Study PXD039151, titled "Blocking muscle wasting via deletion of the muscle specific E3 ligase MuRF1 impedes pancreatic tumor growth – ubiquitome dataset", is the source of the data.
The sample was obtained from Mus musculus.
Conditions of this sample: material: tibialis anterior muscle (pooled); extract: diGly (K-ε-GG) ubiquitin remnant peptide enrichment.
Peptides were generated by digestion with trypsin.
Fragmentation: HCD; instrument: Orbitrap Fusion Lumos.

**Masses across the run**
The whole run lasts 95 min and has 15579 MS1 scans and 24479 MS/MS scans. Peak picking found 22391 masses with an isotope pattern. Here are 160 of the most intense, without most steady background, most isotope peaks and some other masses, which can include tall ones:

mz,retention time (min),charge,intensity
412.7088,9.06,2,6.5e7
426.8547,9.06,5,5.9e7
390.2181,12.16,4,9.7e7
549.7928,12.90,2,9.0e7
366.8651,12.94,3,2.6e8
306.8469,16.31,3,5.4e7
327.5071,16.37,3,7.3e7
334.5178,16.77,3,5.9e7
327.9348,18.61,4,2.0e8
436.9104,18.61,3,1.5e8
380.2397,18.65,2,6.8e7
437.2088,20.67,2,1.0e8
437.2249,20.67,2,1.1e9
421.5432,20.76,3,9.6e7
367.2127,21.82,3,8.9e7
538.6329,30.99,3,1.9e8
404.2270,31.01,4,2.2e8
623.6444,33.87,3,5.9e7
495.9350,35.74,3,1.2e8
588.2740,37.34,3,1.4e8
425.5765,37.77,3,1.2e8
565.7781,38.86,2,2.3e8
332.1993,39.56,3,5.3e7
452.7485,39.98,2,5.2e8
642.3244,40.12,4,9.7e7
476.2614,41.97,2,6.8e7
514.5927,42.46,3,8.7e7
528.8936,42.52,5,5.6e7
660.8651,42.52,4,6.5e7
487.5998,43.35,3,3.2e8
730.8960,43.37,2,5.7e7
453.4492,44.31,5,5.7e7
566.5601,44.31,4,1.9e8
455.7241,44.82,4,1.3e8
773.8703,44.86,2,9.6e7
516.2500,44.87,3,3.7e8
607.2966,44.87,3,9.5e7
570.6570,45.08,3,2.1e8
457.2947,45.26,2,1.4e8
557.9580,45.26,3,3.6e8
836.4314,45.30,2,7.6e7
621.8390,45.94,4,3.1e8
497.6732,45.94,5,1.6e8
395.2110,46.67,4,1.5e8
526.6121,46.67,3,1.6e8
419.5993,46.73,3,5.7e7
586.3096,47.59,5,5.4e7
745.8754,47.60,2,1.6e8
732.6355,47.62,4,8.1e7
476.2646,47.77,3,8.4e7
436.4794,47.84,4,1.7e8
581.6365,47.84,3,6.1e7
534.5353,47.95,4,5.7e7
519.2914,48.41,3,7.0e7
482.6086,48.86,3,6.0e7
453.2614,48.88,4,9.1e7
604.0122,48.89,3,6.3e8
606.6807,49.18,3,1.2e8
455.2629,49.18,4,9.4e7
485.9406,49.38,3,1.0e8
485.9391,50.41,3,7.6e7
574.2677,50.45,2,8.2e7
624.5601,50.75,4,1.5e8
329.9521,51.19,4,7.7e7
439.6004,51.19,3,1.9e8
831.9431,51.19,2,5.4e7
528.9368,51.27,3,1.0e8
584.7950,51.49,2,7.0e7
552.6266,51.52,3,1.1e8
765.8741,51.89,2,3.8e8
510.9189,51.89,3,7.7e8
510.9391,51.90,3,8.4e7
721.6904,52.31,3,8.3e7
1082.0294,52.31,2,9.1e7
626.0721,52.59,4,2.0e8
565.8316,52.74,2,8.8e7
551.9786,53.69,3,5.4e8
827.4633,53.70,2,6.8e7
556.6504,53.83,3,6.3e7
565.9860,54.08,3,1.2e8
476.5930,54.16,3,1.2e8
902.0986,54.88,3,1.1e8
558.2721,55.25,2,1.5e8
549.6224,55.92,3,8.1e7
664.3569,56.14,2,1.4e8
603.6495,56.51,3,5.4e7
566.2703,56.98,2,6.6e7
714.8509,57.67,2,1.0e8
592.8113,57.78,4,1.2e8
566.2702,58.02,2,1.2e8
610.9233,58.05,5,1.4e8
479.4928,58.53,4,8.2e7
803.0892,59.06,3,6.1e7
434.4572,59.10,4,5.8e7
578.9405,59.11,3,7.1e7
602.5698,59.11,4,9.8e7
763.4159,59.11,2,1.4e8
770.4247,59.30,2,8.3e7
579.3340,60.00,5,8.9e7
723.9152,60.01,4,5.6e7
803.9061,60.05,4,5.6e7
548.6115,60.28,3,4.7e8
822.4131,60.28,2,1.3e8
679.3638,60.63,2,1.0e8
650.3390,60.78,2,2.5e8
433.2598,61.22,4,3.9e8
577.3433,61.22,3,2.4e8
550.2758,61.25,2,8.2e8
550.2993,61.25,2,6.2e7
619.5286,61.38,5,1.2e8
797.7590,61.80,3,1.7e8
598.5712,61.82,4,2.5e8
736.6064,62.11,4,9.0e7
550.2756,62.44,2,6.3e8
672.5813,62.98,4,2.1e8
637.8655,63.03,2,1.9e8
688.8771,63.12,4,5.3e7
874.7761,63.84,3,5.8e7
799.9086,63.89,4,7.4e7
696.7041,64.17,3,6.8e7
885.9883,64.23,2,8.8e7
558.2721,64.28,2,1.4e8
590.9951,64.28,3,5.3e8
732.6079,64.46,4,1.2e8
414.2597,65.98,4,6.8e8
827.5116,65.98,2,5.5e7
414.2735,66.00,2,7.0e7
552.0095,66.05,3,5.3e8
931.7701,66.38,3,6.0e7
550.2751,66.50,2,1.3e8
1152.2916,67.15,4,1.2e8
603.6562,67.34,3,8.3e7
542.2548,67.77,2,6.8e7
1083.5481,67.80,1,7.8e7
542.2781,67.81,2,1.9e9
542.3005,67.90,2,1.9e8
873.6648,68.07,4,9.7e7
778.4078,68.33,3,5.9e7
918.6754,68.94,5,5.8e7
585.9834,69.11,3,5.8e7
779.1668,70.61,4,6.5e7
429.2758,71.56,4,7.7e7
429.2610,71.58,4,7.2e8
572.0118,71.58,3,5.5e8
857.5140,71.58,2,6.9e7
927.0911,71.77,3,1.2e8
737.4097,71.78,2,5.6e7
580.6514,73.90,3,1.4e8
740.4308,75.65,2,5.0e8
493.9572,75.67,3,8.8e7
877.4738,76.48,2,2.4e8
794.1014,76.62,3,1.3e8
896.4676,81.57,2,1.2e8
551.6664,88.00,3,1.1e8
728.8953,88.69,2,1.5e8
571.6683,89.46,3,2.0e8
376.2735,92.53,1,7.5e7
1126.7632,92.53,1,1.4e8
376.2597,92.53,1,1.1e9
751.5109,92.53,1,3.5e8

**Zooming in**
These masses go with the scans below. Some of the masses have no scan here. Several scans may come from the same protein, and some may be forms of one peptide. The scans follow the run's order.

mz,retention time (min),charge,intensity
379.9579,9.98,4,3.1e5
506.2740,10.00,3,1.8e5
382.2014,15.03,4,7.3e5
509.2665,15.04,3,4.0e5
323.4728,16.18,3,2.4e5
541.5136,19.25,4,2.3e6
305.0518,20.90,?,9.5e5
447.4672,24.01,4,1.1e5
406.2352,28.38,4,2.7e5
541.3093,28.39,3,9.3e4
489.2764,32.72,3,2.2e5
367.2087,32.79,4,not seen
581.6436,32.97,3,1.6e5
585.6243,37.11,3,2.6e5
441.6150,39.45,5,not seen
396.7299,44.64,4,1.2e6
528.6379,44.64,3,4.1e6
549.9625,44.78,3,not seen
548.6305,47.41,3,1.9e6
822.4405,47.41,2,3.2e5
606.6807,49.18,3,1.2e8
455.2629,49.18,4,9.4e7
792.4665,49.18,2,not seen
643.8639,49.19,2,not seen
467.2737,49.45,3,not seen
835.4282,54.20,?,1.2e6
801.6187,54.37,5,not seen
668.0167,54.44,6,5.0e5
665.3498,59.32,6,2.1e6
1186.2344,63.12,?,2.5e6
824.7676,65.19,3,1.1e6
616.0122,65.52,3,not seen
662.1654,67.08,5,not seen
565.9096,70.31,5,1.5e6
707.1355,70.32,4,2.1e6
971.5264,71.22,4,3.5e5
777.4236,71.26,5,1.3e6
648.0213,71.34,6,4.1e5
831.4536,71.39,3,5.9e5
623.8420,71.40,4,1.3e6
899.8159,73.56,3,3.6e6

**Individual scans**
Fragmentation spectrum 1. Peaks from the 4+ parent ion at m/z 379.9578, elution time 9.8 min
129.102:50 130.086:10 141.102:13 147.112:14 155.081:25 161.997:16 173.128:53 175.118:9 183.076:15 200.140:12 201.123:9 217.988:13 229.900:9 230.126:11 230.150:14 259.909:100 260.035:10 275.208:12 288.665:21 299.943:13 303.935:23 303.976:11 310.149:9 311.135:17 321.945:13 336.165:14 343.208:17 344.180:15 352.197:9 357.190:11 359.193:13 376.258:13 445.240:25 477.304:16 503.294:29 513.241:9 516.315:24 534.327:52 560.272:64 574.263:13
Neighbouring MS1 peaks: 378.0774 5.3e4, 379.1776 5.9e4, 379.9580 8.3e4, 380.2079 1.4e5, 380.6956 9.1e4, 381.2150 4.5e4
Peptide: QAQEGK(gg)NIGTTKK (confidence 0.90)
Marked peaks:
129.102  y1-18
130.086  y1-17
147.112  y1
183.076  b2-17
230.150  y4-18(2+)
275.208  y2
310.149  b3-18
311.135  b3-17
376.258  y3
477.304  y4
516.315  y5-18
534.327  y5

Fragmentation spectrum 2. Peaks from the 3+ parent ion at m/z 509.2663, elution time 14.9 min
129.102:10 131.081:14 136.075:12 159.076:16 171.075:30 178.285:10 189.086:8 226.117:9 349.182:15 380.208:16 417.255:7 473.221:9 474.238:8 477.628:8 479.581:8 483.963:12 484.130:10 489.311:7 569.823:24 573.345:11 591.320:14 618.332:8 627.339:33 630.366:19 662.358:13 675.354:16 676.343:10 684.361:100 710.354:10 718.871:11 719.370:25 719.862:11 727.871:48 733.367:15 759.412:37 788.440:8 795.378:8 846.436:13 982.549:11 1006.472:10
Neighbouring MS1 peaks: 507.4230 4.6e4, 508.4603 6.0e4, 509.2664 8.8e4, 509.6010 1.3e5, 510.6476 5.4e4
Peptide: ASNDRPPGTGGVK(gg)R (confidence 0.99)
Marked peaks:
131.081  a2
159.076  b2
417.255  y2
569.823  y10(2+)
573.345  y4
618.332  y11-18(2+)
627.339  y11(2+)
630.366  y5
675.354  y12-18(2+)
676.343  b13(2+)
684.361  y12(2+)
718.871  y13-18(2+)
719.370  y13-17(2+)
727.871  y13(2+)
788.440  y7
795.378  b8
982.549  y9

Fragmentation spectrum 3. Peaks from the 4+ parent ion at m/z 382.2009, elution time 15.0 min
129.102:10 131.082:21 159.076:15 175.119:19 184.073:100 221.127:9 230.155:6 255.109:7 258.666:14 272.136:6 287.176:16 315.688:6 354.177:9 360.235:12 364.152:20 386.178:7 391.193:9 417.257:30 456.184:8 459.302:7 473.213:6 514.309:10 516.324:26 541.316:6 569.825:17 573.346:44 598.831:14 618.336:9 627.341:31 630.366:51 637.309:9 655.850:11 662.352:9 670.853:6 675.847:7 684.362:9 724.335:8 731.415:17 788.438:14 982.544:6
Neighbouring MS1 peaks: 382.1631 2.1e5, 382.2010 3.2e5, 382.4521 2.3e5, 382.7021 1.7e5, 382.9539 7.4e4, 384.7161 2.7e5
The same neutral mass as scan 2, in a different charge state and at about the same time. Recurring here: that scan's y2, y4, y5, y7, y9, y10(2+), y11(2+) and y12(2+).
Peptide: ASNDRPPGTGGVK(gg)R (confidence 0.99)
Marked peaks:
131.082  a2
159.076  b2
175.119  y1
255.109  b3-18
258.666  y3(2+)
272.136  int. DR
287.176  y4(2+)
315.688  y5(2+)
386.178  int. NDR
417.257  y2
473.213  int. SNDR
516.324  y3
569.825  y10(2+)
573.346  y4
618.336  y11-18(2+)
627.341  y11(2+)
630.366  y5
675.847  y12-17(2+)
684.362  y12(2+)
731.415  y6
788.438  y7
982.544  y9

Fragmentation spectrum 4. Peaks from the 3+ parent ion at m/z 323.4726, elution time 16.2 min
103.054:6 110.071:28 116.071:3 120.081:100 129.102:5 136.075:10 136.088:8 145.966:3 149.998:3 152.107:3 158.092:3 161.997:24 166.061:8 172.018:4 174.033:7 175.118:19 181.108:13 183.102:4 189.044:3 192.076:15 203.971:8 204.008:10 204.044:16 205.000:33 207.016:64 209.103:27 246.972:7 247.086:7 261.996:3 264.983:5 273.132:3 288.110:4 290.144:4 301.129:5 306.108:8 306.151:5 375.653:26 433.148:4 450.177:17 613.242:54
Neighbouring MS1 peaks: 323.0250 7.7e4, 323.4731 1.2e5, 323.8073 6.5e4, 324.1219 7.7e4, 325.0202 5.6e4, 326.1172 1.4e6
Peptide: FAHYC(cam)DR (confidence 0.99)
Marked peaks:
110.071  imm. H
120.081  imm. F
136.075  imm. Y
158.092  y1-17
175.118  y1
181.108  int. AH-28
209.103  int. AH
273.132  int. HY-28
290.144  y2
301.129  int. HY
375.653  y5(2+)
433.148  y3-17
450.177  y3
613.242  y4

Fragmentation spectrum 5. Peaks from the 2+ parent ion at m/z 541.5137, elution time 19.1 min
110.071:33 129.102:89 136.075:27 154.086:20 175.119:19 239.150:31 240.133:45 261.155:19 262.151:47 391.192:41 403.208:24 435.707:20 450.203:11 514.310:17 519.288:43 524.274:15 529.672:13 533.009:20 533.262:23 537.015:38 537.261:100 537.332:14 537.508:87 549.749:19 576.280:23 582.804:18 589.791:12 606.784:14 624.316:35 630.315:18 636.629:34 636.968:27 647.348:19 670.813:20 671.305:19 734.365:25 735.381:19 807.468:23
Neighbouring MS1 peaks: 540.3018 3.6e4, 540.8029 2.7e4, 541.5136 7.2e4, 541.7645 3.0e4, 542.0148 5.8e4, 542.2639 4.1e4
Peptide: unidentified

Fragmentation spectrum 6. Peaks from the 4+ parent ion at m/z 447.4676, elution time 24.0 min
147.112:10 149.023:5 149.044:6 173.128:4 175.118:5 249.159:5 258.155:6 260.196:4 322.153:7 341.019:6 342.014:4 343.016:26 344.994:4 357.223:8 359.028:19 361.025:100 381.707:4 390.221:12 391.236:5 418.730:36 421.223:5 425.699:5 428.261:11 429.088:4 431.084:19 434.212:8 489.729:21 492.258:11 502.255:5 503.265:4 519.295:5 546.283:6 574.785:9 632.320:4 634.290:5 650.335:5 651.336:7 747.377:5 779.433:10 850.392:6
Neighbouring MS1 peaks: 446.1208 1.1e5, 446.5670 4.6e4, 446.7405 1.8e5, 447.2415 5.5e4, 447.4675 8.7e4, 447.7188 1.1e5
Peptide: LYHHNNAQLGM(ox)AVM(ox)R (confidence 0.99)
Marked peaks:
175.118  y1
249.159  a2
258.155  y2-64
322.153  y2
357.223  y3-64
421.223  y3
425.699  b7(2+)
428.261  y4-64
489.729  b8(2+)
492.258  y4
574.785  b10(2+)
632.320  y6-64
850.392  b7

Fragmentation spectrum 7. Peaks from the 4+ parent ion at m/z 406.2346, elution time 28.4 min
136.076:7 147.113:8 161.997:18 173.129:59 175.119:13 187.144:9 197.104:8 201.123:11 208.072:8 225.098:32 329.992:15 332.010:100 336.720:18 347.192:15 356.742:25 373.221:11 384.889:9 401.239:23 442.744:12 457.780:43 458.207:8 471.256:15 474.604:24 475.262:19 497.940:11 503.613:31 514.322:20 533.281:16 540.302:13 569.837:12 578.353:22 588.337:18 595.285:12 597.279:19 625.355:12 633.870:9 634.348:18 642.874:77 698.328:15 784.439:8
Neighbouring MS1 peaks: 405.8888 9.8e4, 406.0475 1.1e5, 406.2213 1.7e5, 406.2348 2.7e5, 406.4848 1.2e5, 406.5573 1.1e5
Peptide: LSHEQLLEVK(gg)RR (confidence 0.99)
Marked peaks:
173.129  a2
175.119  y1
197.104  int. SH-28
201.123  b2
225.098  int. SH
336.720  y4(2+)
401.239  y5(2+)
457.780  y6(2+)
471.256  int. EVK(gg)
474.604  y10(3+)
503.613  y11(3+)
514.322  y7(2+)
569.837  y8-17(2+)
578.353  y8(2+)
595.285  b5
633.870  y9-18(2+)
642.874  y9(2+)
784.439  y5-17

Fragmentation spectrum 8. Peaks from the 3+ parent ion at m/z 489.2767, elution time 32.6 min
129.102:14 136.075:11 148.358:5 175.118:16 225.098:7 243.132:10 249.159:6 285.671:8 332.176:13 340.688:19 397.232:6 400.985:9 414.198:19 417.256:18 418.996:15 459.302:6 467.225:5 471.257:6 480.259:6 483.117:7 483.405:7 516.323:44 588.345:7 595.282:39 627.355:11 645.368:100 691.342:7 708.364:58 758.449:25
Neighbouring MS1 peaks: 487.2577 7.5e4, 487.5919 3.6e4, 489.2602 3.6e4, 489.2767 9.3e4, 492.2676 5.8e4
Peptide: LSHEQLLEVK(gg)R (confidence 0.99)
Marked peaks:
175.118  y1
225.098  int. SH
243.132  int. LE
417.256  y2
467.225  b4
471.257  int. EVK(gg)
516.323  y3
595.282  b5
627.355  y4-18
645.368  y4
691.342  b6-17
708.364  b6
758.449  y5

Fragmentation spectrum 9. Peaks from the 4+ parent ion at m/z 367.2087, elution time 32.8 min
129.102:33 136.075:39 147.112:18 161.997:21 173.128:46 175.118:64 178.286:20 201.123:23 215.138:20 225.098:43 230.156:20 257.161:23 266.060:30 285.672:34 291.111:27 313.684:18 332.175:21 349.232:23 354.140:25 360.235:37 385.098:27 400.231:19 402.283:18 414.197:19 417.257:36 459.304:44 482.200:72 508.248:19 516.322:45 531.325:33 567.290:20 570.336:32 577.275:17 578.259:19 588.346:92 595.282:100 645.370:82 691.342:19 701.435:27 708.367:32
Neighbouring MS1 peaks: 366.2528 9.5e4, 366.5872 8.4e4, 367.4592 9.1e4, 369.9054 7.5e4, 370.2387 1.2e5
The same neutral mass as scan 8, at another charge and at about the same time. The peaks in common include that scan's b5, b6, y1, y2, y3 and y4.
Peptide: LSHEQLLEVK(gg)R (confidence 0.99)
Marked peaks:
173.128  a2
175.118  y1
201.123  b2
354.140  int. SHE
400.231  y2-17
417.257  y2
482.200  int. SHEQ
508.248  int. HEQL
516.322  y3
567.290  a5
577.275  b5-18
578.259  b5-17
595.282  b5
645.370  y4
691.342  b6-17
708.367  b6

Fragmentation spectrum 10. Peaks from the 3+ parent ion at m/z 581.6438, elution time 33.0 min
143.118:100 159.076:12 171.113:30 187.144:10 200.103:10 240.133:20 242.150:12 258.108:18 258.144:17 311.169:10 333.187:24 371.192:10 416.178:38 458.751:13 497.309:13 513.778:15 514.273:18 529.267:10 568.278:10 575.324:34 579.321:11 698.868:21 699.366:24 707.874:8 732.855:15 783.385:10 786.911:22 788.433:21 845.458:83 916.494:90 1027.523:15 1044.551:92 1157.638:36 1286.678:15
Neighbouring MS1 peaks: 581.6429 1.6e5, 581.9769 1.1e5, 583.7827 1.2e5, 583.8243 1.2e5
Peptide: GISAQEIQAGNVK(gg)SAR (confidence 0.99)
Marked peaks:
143.118  a2
159.076  int. SA
171.113  b2
200.103  int. AQ
240.133  b3-18
242.150  int. IQ
258.108  int. QE
258.144  b3
311.169  b4-18
333.187  y3
371.192  int. QEI
416.178  int. SAQE
458.751  y8(2+)
513.778  y9-18(2+)
575.324  y4
579.321  y10(2+)
698.868  y12-18(2+)
699.366  b7
707.874  y12(2+)
786.911  y14(2+)
788.433  y6
845.458  y7
916.494  y8
1027.523  y9-17
1044.551  y9
1157.638  y10
1286.678  y11

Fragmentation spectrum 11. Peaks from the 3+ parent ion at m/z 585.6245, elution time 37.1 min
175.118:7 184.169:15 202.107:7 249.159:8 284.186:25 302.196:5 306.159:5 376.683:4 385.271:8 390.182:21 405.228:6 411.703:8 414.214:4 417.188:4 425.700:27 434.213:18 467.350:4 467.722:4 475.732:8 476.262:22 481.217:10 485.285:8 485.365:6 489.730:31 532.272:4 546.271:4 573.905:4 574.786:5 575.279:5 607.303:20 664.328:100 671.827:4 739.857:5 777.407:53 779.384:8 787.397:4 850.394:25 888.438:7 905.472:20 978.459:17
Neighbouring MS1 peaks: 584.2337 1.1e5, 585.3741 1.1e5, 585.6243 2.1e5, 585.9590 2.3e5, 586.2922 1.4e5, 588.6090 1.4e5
Against scan 6, the neutral mass is about 31.99 Da lighter. Shared peaks include scan 6's b7, b7(2+), b8(2+), b10(2+) and y1.
Peptide: LYHHNNAQLGMAVMR (confidence 0.99)
Marked peaks:
175.118  y1
249.159  a2
306.159  y2
390.182  b6(2+)
405.228  y3
414.214  b3
417.188  b7-17(2+)
425.700  b7(2+)
476.262  y4
481.217  b8-17(2+)
489.730  b8(2+)
546.271  b9(2+)
574.786  b10(2+)
607.303  y5
664.328  y6
739.857  y13(2+)
777.407  y7
850.394  b7
888.438  y8-17
905.472  y8
978.459  b8

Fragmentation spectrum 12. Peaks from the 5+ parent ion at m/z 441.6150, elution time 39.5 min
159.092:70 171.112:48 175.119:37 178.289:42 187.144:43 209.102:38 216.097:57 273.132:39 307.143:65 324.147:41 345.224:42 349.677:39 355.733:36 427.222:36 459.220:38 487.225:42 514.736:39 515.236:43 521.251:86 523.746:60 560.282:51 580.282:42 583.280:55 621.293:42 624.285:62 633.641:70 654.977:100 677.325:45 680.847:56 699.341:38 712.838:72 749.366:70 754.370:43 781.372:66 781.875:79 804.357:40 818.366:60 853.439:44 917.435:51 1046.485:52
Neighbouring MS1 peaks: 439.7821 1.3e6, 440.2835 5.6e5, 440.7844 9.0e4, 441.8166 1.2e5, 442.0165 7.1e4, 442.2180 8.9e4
Peptide: AGLTNWHAGHIEVGHGM(ox)IC(cam)K (confidence 0.99)
Marked peaks:
159.092  imm. W
171.112  int. GL
209.102  int. HA
216.097  int. TN
307.143  y2
324.147  int. WH
427.222  y8-64(2+)
459.220  y8(2+)
514.736  b10-17(2+)
515.236  y9-17(2+)
521.251  y14(3+)
523.746  y9(2+)
580.282  y10(2+)
583.280  y15(3+)
621.293  y16(3+)
624.285  y5
654.977  y17(3+)
677.325  y12(2+)
680.847  y13-64(2+)
712.838  y13(2+)
754.370  y7-64
781.372  y14(2+)
781.875  b15-18(2+)
818.366  y7
853.439  y8-64
917.435  y8
1046.485  y9

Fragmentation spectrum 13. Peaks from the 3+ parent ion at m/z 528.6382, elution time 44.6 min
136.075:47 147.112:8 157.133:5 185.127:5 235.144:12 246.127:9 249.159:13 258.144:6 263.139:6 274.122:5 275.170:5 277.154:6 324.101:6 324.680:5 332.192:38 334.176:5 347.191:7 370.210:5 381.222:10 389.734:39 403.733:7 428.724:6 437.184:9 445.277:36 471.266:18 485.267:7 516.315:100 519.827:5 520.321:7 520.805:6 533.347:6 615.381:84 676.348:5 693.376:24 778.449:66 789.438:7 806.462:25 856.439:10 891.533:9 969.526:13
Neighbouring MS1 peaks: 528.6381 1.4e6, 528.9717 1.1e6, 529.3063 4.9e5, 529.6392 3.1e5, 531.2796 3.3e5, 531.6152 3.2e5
Peptide: KKLYC(cam)IYVAIGQK (confidence 0.99)
Marked peaks:
136.075  imm. Y
147.112  y1
157.133  int. AI-28
185.127  int. AI
235.144  int. YV-28
246.127  int. C(cam)I-28
249.159  int. LY-28
258.144  y2-17
263.139  int. YV
274.122  int. C(cam)I
275.170  y2
277.154  int. LY
324.101  int. YC(cam)
332.192  y3
334.176  int. YVA
347.191  b5(2+)
370.210  int. AIGQ
389.734  y7(2+)
403.733  b6(2+)
437.184  int. LYC(cam)
445.277  y4
485.267  b7(2+)
516.315  y5
533.347  b4
615.381  y6
676.348  b5-17
693.376  b5
778.449  y7
789.438  b6-17
806.462  b6
891.533  y8
969.526  b7

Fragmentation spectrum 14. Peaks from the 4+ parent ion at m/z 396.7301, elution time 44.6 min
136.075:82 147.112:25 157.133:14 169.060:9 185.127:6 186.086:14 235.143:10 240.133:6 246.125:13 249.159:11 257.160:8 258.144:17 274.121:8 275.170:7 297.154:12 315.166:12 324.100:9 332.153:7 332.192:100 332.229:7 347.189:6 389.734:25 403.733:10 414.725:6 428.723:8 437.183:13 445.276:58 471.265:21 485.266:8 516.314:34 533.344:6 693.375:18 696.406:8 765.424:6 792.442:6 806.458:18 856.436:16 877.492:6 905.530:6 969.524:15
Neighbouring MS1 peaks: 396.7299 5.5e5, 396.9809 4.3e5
The same neutral mass as scan 13, at another charge and at about the same time. Shared peaks include scan 13's b6(2+), b7, b7(2+), y1, y2, y3, y4 and y5.
Peptide: KKLYC(cam)IYVAIGQK (confidence 0.99)
Marked peaks:
136.075  imm. Y
147.112  y1
157.133  int. AI-28
185.127  int. AI
186.086  int. GQ
246.125  int. C(cam)I-28
257.160  y2-18
258.144  y2-17
274.121  int. C(cam)I
275.170  y2
315.166  y3-17
324.100  int. YC(cam)
332.192  y3
347.189  b5(2+)
403.733  b6(2+)
437.183  int. LYC(cam)
445.276  y4
485.266  b7(2+)
516.314  y5
533.344  b4
693.375  b5
806.458  b6
969.524  b7

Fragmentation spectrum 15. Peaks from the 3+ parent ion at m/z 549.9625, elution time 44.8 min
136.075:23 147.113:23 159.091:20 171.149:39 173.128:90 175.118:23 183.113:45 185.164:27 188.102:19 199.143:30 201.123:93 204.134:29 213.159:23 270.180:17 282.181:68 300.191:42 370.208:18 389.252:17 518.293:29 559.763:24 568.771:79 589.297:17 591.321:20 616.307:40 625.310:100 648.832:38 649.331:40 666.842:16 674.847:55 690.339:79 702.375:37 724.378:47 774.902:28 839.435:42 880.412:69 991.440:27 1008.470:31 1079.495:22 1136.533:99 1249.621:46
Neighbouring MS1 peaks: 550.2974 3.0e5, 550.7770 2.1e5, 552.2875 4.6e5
Peptide: VTVVLGAQW(kyn)GDEGKGK (confidence 0.90)
Marked peaks:
147.113  y1
159.091  imm. W
171.149  int. VV-28
173.128  a2
183.113  b2-18
185.164  int. VL-28
199.143  int. VV
201.123  b2
204.134  y2
213.159  int. VL
270.180  int. VLG
282.181  b3-18
300.191  b3
370.208  int. LGAQ
389.252  y4
518.293  y5
559.763  y11-18(2+)
568.771  y11(2+)
616.307  y12-18(2+)
625.310  y12(2+)
674.847  y13(2+)
690.339  y7
724.378  y14(2+)
774.902  y15(2+)
880.412  y8
991.440  y9-17
1008.470  y9
1079.495  y10
1136.533  y11
1249.621  y12

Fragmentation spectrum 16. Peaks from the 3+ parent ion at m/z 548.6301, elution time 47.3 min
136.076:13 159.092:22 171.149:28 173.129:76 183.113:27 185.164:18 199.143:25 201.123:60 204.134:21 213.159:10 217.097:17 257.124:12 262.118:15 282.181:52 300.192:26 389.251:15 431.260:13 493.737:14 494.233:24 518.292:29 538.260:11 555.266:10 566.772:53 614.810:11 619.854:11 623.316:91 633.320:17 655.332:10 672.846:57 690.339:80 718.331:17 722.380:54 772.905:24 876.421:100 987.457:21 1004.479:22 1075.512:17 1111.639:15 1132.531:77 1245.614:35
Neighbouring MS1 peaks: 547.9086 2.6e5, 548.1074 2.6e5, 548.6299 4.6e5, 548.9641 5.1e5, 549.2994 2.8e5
Relative to scan 15, the neutral mass is about 4.00 Da lighter. Shared peaks include that scan's b2, b3, y2, y4, y5 and y7. Shifted by that mass, divided by the ion's charge: scan 15's y8 to 876.421, y9 to 1004.479, y10 to 1075.512, y11 to 1132.531, y11(2+) to 566.772.
Peptide: VTVVLGAQWGDEGKGK (confidence 0.99)
Marked peaks:
159.092  imm. W
171.149  int. VV-28
173.129  a2
183.113  b2-18
185.164  int. VL-28
199.143  int. VV
201.123  b2
204.134  y2
213.159  int. VL
257.124  int. GAQ
282.181  b3-18
300.192  b3
389.251  y4
493.737  y9-18(2+)
494.233  y9-17(2+)
518.292  y5
538.260  y10(2+)
566.772  y11(2+)
623.316  y12(2+)
633.320  y6
672.846  y13(2+)
690.339  y7
722.380  y14(2+)
772.905  y15(2+)
876.421  y8
987.457  y9-17
1004.479  y9
1075.512  y10
1132.531  y11
1245.614  y12

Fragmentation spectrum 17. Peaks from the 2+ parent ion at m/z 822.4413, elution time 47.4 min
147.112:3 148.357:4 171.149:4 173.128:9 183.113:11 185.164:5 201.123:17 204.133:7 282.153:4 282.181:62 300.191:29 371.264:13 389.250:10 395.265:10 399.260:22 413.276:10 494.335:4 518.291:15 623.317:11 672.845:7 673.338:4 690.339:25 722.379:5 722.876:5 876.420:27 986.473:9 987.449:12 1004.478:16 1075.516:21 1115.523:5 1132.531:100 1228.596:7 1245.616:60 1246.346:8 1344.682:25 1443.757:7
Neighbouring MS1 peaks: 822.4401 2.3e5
The same neutral mass as scan 16, in a different charge state and at about the same time. Shared peaks include scan 16's y8, y9, y10, y11, y12, y12(2+), y13(2+) and y14(2+).
Peptide: VTVVLGAQWGDEGKGK (confidence 0.99)
Marked peaks:
147.112  y1
173.128  a2
183.113  b2-18
201.123  b2
204.133  y2
282.181  b3-18
300.191  b3
371.264  a4
389.250  y4
399.260  b4
413.276  int. TVVL
494.335  b5-18
518.291  y5
623.317  y12(2+)
672.845  y13(2+)
690.339  y7
722.379  y14(2+)
722.876  y14(2+) isotope
876.420  y8
986.473  y9-18
987.449  y9-17
1004.478  y9
1075.516  y10
1132.531  y11
1228.596  y12-17
1245.616  y12
1344.682  y13
1443.757  y14

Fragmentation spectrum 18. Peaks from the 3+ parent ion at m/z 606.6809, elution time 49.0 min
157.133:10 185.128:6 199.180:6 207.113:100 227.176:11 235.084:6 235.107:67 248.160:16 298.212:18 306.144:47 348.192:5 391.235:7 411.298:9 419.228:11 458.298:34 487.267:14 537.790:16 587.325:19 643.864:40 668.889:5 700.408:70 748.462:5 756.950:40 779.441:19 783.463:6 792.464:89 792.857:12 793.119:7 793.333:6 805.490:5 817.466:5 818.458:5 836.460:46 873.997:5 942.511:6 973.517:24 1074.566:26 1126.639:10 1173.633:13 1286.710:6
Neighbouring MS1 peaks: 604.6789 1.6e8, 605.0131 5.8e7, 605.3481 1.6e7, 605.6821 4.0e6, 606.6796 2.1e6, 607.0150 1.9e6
Peptide: AYAILLVTHGPSHPITK (confidence 0.99)
Marked peaks:
157.133  int. AI-28
185.128  int. AI
199.180  int. IL-28
207.113  a2
227.176  int. IL
235.107  b2
248.160  y2
298.212  int. AIL
306.144  b3
348.192  int. YAI
391.235  a4
411.298  int. AILL
419.228  b4
458.298  y4
487.267  y9(2+)
537.790  y10(2+)
587.325  y11(2+)
643.864  y12(2+)
700.408  y13(2+)
756.950  y14(2+)
779.441  y7
783.463  y15-18(2+)
792.464  y15(2+)
818.458  y8-18
836.460  y8
873.997  y16(2+)
973.517  y9
1074.566  y10
1173.633  y11
1286.710  y12

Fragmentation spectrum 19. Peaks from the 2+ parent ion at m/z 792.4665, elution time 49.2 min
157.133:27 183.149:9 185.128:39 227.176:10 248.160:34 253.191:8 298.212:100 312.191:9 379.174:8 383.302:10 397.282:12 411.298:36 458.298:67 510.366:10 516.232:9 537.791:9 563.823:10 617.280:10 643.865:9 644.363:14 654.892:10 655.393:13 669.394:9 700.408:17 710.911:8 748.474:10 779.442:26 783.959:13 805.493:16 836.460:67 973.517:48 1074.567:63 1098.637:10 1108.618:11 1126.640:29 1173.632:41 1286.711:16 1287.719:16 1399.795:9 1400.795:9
Compared with scan 18, the neutral mass is about 234.10 Da lighter. The peaks in common include that scan's y8, y9, y10, y10(2+), y11, y12, y12(2+) and y13(2+). Shifted by that mass: scan 18's b4 to 185.128 (b2 here).
Peptide: AILLVTHGPSHPITK (confidence 0.99)
Marked peaks:
157.133  a2
185.128  b2
227.176  int. IL
248.160  y2
298.212  b3
312.191  int. PIT
379.174  int. HGPS
383.302  a4
411.298  b4
458.298  y4
510.366  b5
537.791  y10(2+)
563.823  b11(2+)
643.865  y12(2+)
644.363  y12(2+) isotope
700.408  y13(2+)
748.474  b7
779.442  y7
783.959  precursor-17(2+)
805.493  b8
836.460  y8
973.517  y9
1074.567  y10
1098.637  a11
1108.618  b11-18
1126.640  b11
1173.632  y11
1286.711  y12
1287.719  y12 isotope
1399.795  y13
1400.795  y13 isotope

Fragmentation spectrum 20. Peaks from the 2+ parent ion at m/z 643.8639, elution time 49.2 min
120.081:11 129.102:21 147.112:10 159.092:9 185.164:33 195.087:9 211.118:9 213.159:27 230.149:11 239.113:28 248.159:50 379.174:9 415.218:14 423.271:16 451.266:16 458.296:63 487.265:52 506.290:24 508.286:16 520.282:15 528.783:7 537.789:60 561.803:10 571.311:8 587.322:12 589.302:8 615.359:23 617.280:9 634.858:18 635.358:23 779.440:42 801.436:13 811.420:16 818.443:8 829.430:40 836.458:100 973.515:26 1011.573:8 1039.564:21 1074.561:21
Against scan 19, this peptide measures about 297.21 Da lighter. Recurring here: that scan's y2, y4, y7, y8, y9, y10 and y10(2+). Moved by the same mass, divided by the ion's charge: that scan's b5 to 213.159 (b2 here), b7 to 451.266 (b4 here), b8 to 508.286 (b5 here), b11 to 829.430 (b8 here), b11(2+) to 415.218 (b8(2+) here).
Peptide: LVTHGPSHPITK (confidence 0.99)
Marked peaks:
129.102  y1-18
147.112  y1
185.164  a2
195.087  int. HG
211.118  int. TH-28
213.159  b2
230.149  y2-18
239.113  int. TH
248.159  y2
379.174  int. HGPS
415.218  b8(2+)
423.271  a4
451.266  b4
458.296  y4
487.265  y9(2+)
508.286  b5
520.282  b10(2+)
528.783  y10-18(2+)
537.789  y10(2+)
561.803  b11-18(2+)
587.322  y11(2+)
634.858  precursor-18(2+)
635.358  precursor-17(2+)
779.440  y7
801.436  a8
811.420  b8-18
818.443  y8-18
829.430  b8
836.458  y8
973.515  y9
1011.573  a10
1039.564  b10
1074.561  y10

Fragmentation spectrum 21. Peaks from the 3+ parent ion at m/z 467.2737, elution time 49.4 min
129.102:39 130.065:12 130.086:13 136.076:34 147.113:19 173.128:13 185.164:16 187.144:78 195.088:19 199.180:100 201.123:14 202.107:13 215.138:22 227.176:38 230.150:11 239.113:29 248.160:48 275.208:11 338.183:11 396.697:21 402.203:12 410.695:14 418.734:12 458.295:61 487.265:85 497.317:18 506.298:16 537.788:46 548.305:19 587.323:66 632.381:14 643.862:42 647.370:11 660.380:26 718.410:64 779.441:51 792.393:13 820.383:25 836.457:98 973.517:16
Relative to scan 20, the neutral mass is about 113.09 Da heavier. The peaks in common include that scan's y2, y4, y7, y8, y9, y9(2+), y10(2+) and y11(2+).
Peptide: LLVTHGPSHPITK (confidence 0.99)
Marked peaks:
129.102  y1-18
130.086  y1-17
147.113  y1
173.128  int. VT-28
187.144  int. IT-28
195.088  int. HG
199.180  a2
201.123  int. VT
215.138  int. IT
227.176  b2
230.150  y2-18
239.113  int. TH
248.160  y2
338.183  int. VTH
418.734  y8(2+)
458.295  y4
487.265  y9(2+)
537.788  y10(2+)
587.323  y11(2+)
643.862  y12(2+)
779.441  y7
836.457  y8
973.517  y9

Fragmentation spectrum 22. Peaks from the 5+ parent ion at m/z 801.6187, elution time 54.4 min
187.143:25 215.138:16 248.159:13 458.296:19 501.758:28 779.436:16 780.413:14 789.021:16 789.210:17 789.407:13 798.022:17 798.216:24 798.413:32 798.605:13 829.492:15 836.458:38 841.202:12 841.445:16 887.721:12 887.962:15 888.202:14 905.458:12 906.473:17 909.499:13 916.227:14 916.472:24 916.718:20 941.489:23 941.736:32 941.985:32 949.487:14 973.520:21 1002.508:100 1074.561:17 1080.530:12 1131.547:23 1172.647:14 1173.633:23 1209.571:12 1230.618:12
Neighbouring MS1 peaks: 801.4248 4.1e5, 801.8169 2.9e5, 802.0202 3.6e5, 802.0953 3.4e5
Peptide: AGLTNWHAGHIEVGHGM(ox)IC(cam)KAYAILLVTHGPSHPITK with an M+1 precursor (confidence 0.45); alternatively AGLTNW(ox)HAGHIEVGHGMIC(cam)KAYAILLVTHGPSHPITK with an M+1 precursor (confidence 0.05); alternatively other (confidence 0.50)
Marked peaks (top candidate):
248.159  y2
458.296  y4
779.436  y7
836.458  y8
973.520  y9
1074.561  y10
1173.633  y11

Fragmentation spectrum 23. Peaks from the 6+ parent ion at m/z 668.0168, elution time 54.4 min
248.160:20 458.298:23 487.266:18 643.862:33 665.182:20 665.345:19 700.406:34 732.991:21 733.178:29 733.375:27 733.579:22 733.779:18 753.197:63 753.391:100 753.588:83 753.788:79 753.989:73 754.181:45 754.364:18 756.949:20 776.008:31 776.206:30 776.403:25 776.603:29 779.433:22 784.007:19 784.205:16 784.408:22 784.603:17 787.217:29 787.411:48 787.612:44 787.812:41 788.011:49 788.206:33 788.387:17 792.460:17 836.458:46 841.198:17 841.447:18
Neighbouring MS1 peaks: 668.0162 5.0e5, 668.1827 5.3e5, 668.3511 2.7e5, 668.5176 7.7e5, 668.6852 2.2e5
Relative to scan 18, the neutral mass is about 2185.04 Da heavier. The peaks in common include that scan's y4, y7, y8, y9(2+), y12(2+), y13(2+), y14(2+) and y15(2+).
Peptide: AGLTNWHAGHIEVGHGM(ox)IC(cam)KAYAILLVTHGPSHPITK (confidence 0.90)
Marked peaks:
248.160  y2
458.298  y4
487.266  y9(2+)
643.862  y12(2+)
665.182  precursor-17(6+)
665.345  precursor-17(6+) isotope
700.406  y13(2+)
756.949  y14(2+)
779.433  y7
792.460  y15(2+)
836.458  y8

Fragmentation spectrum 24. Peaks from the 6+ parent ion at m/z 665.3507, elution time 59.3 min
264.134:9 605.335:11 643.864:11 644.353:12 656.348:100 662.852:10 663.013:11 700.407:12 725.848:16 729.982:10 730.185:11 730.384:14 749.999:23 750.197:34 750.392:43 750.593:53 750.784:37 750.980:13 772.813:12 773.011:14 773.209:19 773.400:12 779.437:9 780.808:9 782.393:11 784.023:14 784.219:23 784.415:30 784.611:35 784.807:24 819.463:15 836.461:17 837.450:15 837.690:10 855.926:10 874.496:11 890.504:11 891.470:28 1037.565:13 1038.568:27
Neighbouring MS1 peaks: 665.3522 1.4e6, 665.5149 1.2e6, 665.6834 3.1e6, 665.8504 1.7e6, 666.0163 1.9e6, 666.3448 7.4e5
Relative to scan 23, this peptide measures about 16.00 Da lighter. Shared peaks include that scan's y7, y8, y12(2+) and y13(2+).
Peptide: AGLTNWHAGHIEVGHGMIC(cam)KAYAILLVTHGPSHPITK (confidence 0.60); alternatively other (confidence 0.40)
Marked peaks:
643.864  y12(2+)
700.407  y13(2+)
779.437  y7
836.461  y8

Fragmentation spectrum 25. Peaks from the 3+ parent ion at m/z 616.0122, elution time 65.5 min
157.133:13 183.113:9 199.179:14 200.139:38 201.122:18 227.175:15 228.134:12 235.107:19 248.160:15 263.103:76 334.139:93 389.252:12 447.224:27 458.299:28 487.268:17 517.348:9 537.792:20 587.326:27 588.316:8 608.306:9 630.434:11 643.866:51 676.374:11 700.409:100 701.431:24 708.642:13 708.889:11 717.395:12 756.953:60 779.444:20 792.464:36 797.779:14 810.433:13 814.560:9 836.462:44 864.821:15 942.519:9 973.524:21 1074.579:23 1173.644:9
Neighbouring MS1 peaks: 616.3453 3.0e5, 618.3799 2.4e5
Peptide: (fo)-AYAILLVTHGPSHPITK (confidence 0.50); alternatively other (confidence 0.50)
Marked peaks:
183.113  int. VT-18
199.179  int. IL-28
201.122  int. VT
227.175  int. IL
235.107  a2
248.160  y2
263.103  b2
334.139  b3
447.224  b4
458.299  y4
487.268  y9(2+)
537.792  y10(2+)
587.326  y11(2+)
643.866  y12(2+)
700.409  y13(2+)
756.953  y14(2+)
779.444  y7
792.464  y15(2+)
836.462  y8
973.524  y9
1074.579  y10
1173.644  y11

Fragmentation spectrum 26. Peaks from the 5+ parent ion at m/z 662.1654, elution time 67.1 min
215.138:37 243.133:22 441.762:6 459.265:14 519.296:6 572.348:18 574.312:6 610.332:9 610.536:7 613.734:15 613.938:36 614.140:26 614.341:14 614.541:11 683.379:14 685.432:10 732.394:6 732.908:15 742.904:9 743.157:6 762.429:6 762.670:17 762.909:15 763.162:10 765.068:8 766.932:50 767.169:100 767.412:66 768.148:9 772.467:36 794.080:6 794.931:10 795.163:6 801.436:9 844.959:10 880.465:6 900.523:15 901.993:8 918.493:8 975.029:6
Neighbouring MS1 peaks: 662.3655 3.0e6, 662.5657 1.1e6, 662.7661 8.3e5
Peptide: LEPSKITKFENAFLSHVISQHQSLLGNIR (confidence 0.90)
Marked peaks:
215.138  a2
243.133  b2
441.762  y8-18(2+)
459.265  y4
519.296  y9(2+)
572.348  y5
574.312  y10-18(2+)
613.734  y27(5+)
613.938  y27(5+) isotope
614.140  y27(5+) 2nd isotope
614.341  y27(5+) 3rd isotope
683.379  y12(2+)
685.432  y6
732.908  y13(2+)
772.467  y7
801.436  y14(2+)
844.959  y15(2+)
880.465  y23(3+)
900.523  y8
975.029  y17(2+)

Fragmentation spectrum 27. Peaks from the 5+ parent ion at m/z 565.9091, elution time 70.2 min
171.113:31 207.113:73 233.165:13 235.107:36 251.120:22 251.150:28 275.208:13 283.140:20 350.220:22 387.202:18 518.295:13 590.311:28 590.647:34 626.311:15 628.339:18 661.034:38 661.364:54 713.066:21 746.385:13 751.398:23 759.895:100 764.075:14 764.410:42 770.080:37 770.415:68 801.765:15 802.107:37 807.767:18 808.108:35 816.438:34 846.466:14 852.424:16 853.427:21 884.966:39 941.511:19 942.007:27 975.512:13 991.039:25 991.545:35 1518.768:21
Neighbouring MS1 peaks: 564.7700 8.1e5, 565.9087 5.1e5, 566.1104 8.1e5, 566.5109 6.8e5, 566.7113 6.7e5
Peptide: AVSFIGNGVVIHLPGLFEEAEKNEKK (confidence 0.99)
Marked peaks:
171.113  b2
207.113  int. SF-28
235.107  int. SF
251.150  int. IH
275.208  y2
350.220  int. VIH
387.202  b4-18
518.295  b5
590.311  y15(3+)
590.647  y15(3+) isotope
626.311  y10(2+)
661.034  y17(3+)
661.364  y17(3+) isotope
713.066  y19(3+)
746.385  b8
759.895  y13(2+)
770.080  b22(3+)
770.415  b22(3+) isotope
807.767  y22(3+)
808.108  b23(3+)
816.438  y14(2+)
846.466  y7
884.966  y15(2+)
941.511  y16(2+)
942.007  y16(2+) isotope
975.512  y8
991.039  y17(2+)
991.545  y17(2+) isotope
1518.768  y13

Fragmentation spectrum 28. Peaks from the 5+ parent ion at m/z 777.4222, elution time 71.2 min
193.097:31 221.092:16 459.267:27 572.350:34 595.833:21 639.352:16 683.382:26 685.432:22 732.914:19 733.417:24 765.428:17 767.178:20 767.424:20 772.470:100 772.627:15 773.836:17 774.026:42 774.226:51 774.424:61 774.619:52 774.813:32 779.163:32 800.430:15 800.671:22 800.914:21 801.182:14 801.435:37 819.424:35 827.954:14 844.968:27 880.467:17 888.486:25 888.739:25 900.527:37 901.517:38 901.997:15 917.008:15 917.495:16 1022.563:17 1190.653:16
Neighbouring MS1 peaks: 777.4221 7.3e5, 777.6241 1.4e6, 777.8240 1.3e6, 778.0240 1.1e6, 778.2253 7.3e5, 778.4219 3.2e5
Compared with scan 26, the neutral mass is about 576.28 Da heavier. Shared peaks include scan 26's y6, y7, y8, y12(2+), y13(2+), y14(2+), y15(2+) and y23(3+). Moved by the same mass: scan 26's b2 to 819.424 (b7 here).
Peptide: GYLDKLEPSKITKFENAFLSHVISQHQSLLGNIR (confidence 0.90)
Marked peaks:
193.097  a2
221.092  b2
459.267  y4
572.350  y5
683.382  y12(2+)
685.432  y6
732.914  y13(2+)
733.417  y13(2+) isotope
772.470  y7
774.026  precursor-17(5+)
774.226  precursor-17(5+) isotope
774.424  precursor-17(5+) 2nd isotope
774.619  precursor-17(5+) 3rd isotope
801.435  y14(2+)
819.424  b7
844.968  y15(2+)
880.467  y23(3+)
900.527  y8
901.517  y16(2+)

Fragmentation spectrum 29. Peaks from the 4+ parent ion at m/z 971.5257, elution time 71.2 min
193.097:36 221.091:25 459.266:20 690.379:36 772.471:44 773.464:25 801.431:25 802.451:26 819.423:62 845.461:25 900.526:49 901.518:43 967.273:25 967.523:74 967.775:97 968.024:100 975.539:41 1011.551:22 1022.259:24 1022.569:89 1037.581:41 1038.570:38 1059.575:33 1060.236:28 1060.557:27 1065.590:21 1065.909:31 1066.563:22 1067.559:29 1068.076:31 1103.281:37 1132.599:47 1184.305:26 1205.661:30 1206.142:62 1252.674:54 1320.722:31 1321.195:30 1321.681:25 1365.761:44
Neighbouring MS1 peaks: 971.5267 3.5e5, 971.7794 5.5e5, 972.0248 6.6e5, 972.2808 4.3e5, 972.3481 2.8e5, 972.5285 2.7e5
The same neutral mass as scan 28, at another charge and at about the same time. Recurring here: scan 28's b2, b7, y4, y7, y8 and y16(2+).
Peptide: GYLDKLEPSKITKFENAFLSHVISQHQSLLGNIR (confidence 0.90)
Marked peaks:
193.097  a2
221.091  b2
459.266  y4
690.379  b6
772.471  y7
802.451  b14-17(2+)
819.423  b7
900.526  y8
901.518  y16(2+)
967.273  precursor-17(4+)
967.523  precursor-17(4+) isotope
967.775  precursor-17(4+) 2nd isotope
968.024  b17(2+)
1037.581  y9
1132.599  b20-18(2+)
1252.674  y11
1365.761  y12

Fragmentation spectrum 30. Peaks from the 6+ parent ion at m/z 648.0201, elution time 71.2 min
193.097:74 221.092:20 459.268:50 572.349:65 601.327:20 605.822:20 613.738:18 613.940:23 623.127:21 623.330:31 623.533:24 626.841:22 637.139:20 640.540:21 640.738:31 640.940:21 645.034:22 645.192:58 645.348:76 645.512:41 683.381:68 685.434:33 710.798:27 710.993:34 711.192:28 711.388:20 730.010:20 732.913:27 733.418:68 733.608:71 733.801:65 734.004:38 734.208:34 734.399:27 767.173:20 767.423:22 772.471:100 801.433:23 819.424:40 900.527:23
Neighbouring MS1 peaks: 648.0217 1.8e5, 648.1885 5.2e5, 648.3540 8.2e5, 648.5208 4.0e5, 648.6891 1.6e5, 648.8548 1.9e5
The same neutral mass as scan 28, in a different charge state and at about the same time. The peaks in common include that scan's b7, y4, y5, y6, y7, y8, y12(2+) and y13(2+).
Peptide: GYLDKLEPSKITKFENAFLSHVISQHQSLLGNIR (confidence 0.90)
Marked peaks:
193.097  a2
221.092  b2
459.268  y4
572.349  y5
626.841  y11(2+)
683.381  y12(2+)
685.434  y6
732.913  y13(2+)
772.471  y7
819.424  b7
900.527  y8

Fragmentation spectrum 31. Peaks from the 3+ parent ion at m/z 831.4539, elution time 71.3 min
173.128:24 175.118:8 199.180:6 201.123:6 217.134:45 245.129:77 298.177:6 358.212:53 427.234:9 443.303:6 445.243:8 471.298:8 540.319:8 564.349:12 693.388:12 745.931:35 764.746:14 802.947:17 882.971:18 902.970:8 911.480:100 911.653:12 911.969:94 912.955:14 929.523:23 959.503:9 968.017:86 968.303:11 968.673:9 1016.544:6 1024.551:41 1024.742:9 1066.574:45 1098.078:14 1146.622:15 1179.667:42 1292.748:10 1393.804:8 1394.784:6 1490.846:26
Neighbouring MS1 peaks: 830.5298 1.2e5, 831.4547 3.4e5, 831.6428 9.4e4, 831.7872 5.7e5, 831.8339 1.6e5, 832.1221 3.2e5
Peptide: SLPFIIGC(cam)NPTILHVHELYIR (confidence 0.99)
Marked peaks:
173.128  a2
175.118  y1
201.123  b2
217.134  int. PF-28
245.129  int. PF
298.177  b3
358.212  int. LPF
427.234  b4-18
445.243  b4
471.298  int. LPFI
540.319  b5-18
564.349  y4
693.388  y5
745.931  y12(2+)
764.746  y19(3+)
802.947  y13(2+)
882.971  y14(2+)
902.970  y15-17(2+)
911.480  y15(2+)
929.523  y7
959.503  y16-17(2+)
968.017  y16(2+)
1024.551  y17(2+)
1066.574  y8
1098.078  y18(2+)
1146.622  y19(2+)
1179.667  y9
1292.748  y10
1393.804  y11
1490.846  y12

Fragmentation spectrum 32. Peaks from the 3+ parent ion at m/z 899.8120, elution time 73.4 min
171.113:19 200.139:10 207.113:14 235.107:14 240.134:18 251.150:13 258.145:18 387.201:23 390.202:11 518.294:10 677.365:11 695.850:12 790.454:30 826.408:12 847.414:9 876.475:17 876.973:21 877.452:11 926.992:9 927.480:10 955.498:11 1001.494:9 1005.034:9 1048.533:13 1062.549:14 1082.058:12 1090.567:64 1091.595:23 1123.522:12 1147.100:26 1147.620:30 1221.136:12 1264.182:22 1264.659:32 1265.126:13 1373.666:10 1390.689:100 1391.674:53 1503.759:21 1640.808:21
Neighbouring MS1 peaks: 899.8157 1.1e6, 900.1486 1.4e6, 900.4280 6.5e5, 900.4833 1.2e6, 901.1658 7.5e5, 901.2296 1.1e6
Relative to scan 27, this peptide measures about 128.09 Da lighter. Recurring here: that scan's b2 and b5. Shifted by that mass, divided by the ion's charge: that scan's y8 to 847.414 (y7 here), y13 to 1390.689 (y12 here), y13(2+) to 695.850 (y12(2+) here), y16(2+) to 877.452 (y15(2+) here), y17(2+) to 926.992 (y16(2+) here).
Peptide: AVSFIGNGVVIHLPGLFEEAEKNEK (confidence 0.99)
Marked peaks:
171.113  b2
207.113  int. SF-28
235.107  int. SF
240.134  b3-18
251.150  int. IH
258.145  b3
387.201  b4-18
390.202  y3
518.294  b5
695.850  y12(2+)
847.414  y7
877.452  y15(2+)
926.992  y16(2+)
927.480  b10-17
1005.034  y18(2+)
1082.058  b21-17(2+)
1090.567  b21(2+)
1123.522  y9
1147.100  y21(2+)
1264.182  y23(2+)
1373.666  y12-17
1390.689  y12
1503.759  y13
1640.808  y14

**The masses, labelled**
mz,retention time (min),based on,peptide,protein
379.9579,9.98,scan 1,QAQEGK(gg)NIGTTKK,Adss1
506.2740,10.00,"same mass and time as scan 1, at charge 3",QAQEGK(gg)NIGTTKK,Adss1
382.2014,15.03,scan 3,ASNDRPPGTGGVK(gg)R,Adss1
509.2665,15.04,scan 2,ASNDRPPGTGGVK(gg)R,Adss1
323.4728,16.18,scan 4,FAHYC(cam)DR,Smyd1
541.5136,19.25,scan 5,unlabelled,-
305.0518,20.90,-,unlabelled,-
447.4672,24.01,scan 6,LYHHNNAQLGM(ox)AVM(ox)R,Smyd1
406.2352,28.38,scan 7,LSHEQLLEVK(gg)RR,Hk2
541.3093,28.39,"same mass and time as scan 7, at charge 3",LSHEQLLEVK(gg)RR,Hk2
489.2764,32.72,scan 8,LSHEQLLEVK(gg)R,Hk2
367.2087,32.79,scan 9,LSHEQLLEVK(gg)R,Hk2
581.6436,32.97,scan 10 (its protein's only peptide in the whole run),GISAQEIQAGNVK(gg)SAR,Xirp2 (rests on one peptide)
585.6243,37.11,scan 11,LYHHNNAQLGMAVMR,Smyd1
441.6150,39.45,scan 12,AGLTNWHAGHIEVGHGM(ox)IC(cam)K,Smyd1
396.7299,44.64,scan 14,KKLYC(cam)IYVAIGQK,Atp5f1a
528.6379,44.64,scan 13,KKLYC(cam)IYVAIGQK,Atp5f1a
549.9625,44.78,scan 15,VTVVLGAQW(kyn)GDEGKGK,Adss1 (or a close relative)
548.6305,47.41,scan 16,VTVVLGAQWGDEGKGK,Adss1 (or a close relative)
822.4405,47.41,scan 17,VTVVLGAQWGDEGKGK,Adss1 (or a close relative)
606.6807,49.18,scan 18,AYAILLVTHGPSHPITK,Smyd1
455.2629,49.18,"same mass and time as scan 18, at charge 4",AYAILLVTHGPSHPITK,Smyd1
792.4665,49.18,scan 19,AILLVTHGPSHPITK,Smyd1
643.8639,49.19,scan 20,LVTHGPSHPITK,Smyd1
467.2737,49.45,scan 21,LLVTHGPSHPITK,Smyd1
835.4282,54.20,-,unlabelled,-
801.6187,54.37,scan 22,AGLTNWHAGHIEVGHGM(ox)IC(cam)KAYAILLVTHGPSHPITK with an M+1 precursor (only a guess),"Smyd1, if the peptide is right"
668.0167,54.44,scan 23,AGLTNWHAGHIEVGHGM(ox)IC(cam)KAYAILLVTHGPSHPITK,Smyd1
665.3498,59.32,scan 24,AGLTNWHAGHIEVGHGMIC(cam)KAYAILLVTHGPSHPITK (uncertain),"Smyd1, if the peptide is right"
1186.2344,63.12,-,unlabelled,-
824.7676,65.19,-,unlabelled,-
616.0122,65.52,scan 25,(fo)-AYAILLVTHGPSHPITK (only a guess),"Smyd1, if the peptide is right"
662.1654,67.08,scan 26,LEPSKITKFENAFLSHVISQHQSLLGNIR,Atp5f1a
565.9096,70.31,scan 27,AVSFIGNGVVIHLPGLFEEAEKNEKK,Adss1
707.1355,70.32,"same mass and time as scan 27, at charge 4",AVSFIGNGVVIHLPGLFEEAEKNEKK,Adss1
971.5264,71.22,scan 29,GYLDKLEPSKITKFENAFLSHVISQHQSLLGNIR,Atp5f1a
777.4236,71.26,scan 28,GYLDKLEPSKITKFENAFLSHVISQHQSLLGNIR,Atp5f1a
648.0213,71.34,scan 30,GYLDKLEPSKITKFENAFLSHVISQHQSLLGNIR,Atp5f1a
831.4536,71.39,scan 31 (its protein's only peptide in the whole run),SLPFIIGC(cam)NPTILHVHELYIR,Bckdk (rests on one peptide)
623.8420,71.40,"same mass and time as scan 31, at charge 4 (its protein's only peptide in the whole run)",SLPFIIGC(cam)NPTILHVHELYIR,Bckdk (rests on one peptide)
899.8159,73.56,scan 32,AVSFIGNGVVIHLPGLFEEAEKNEK,Adss1

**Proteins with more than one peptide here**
- Scans 1, 2, 3, 15, 16, 17, 27 and 32: 5 peptides of Adenylosuccinate synthetase isozyme 1 (Adss1, P28650). These scans cover residues 6-19, 33-48, 94-119 and 153-165 of its 457 residues. 1 of the peptides could also come from a close relative.
- Scans 4, 6, 11, 12, 18, 19, 20, 21 and 23: 8 peptides of Histone-lysine N-methyltransferase Smyd1 (Smyd1, P97443). These scans cover residues 70-76 and 384-435 of its 490 residues. Scans 22, 24 and 25 may belong here too.
- Scans 7, 8 and 9: 2 peptides of Hexokinase-2 (Hk2, O08528). These scans cover residues 479-490 of its 917 residues.
- Scans 13, 14, 26, 28, 29 and 30: 3 peptides of ATP synthase F(1) complex subunit alpha, mitochondrial (Atp5f1a, Q03265). These scans cover residues 240-252 and 494-527 of its 553 residues.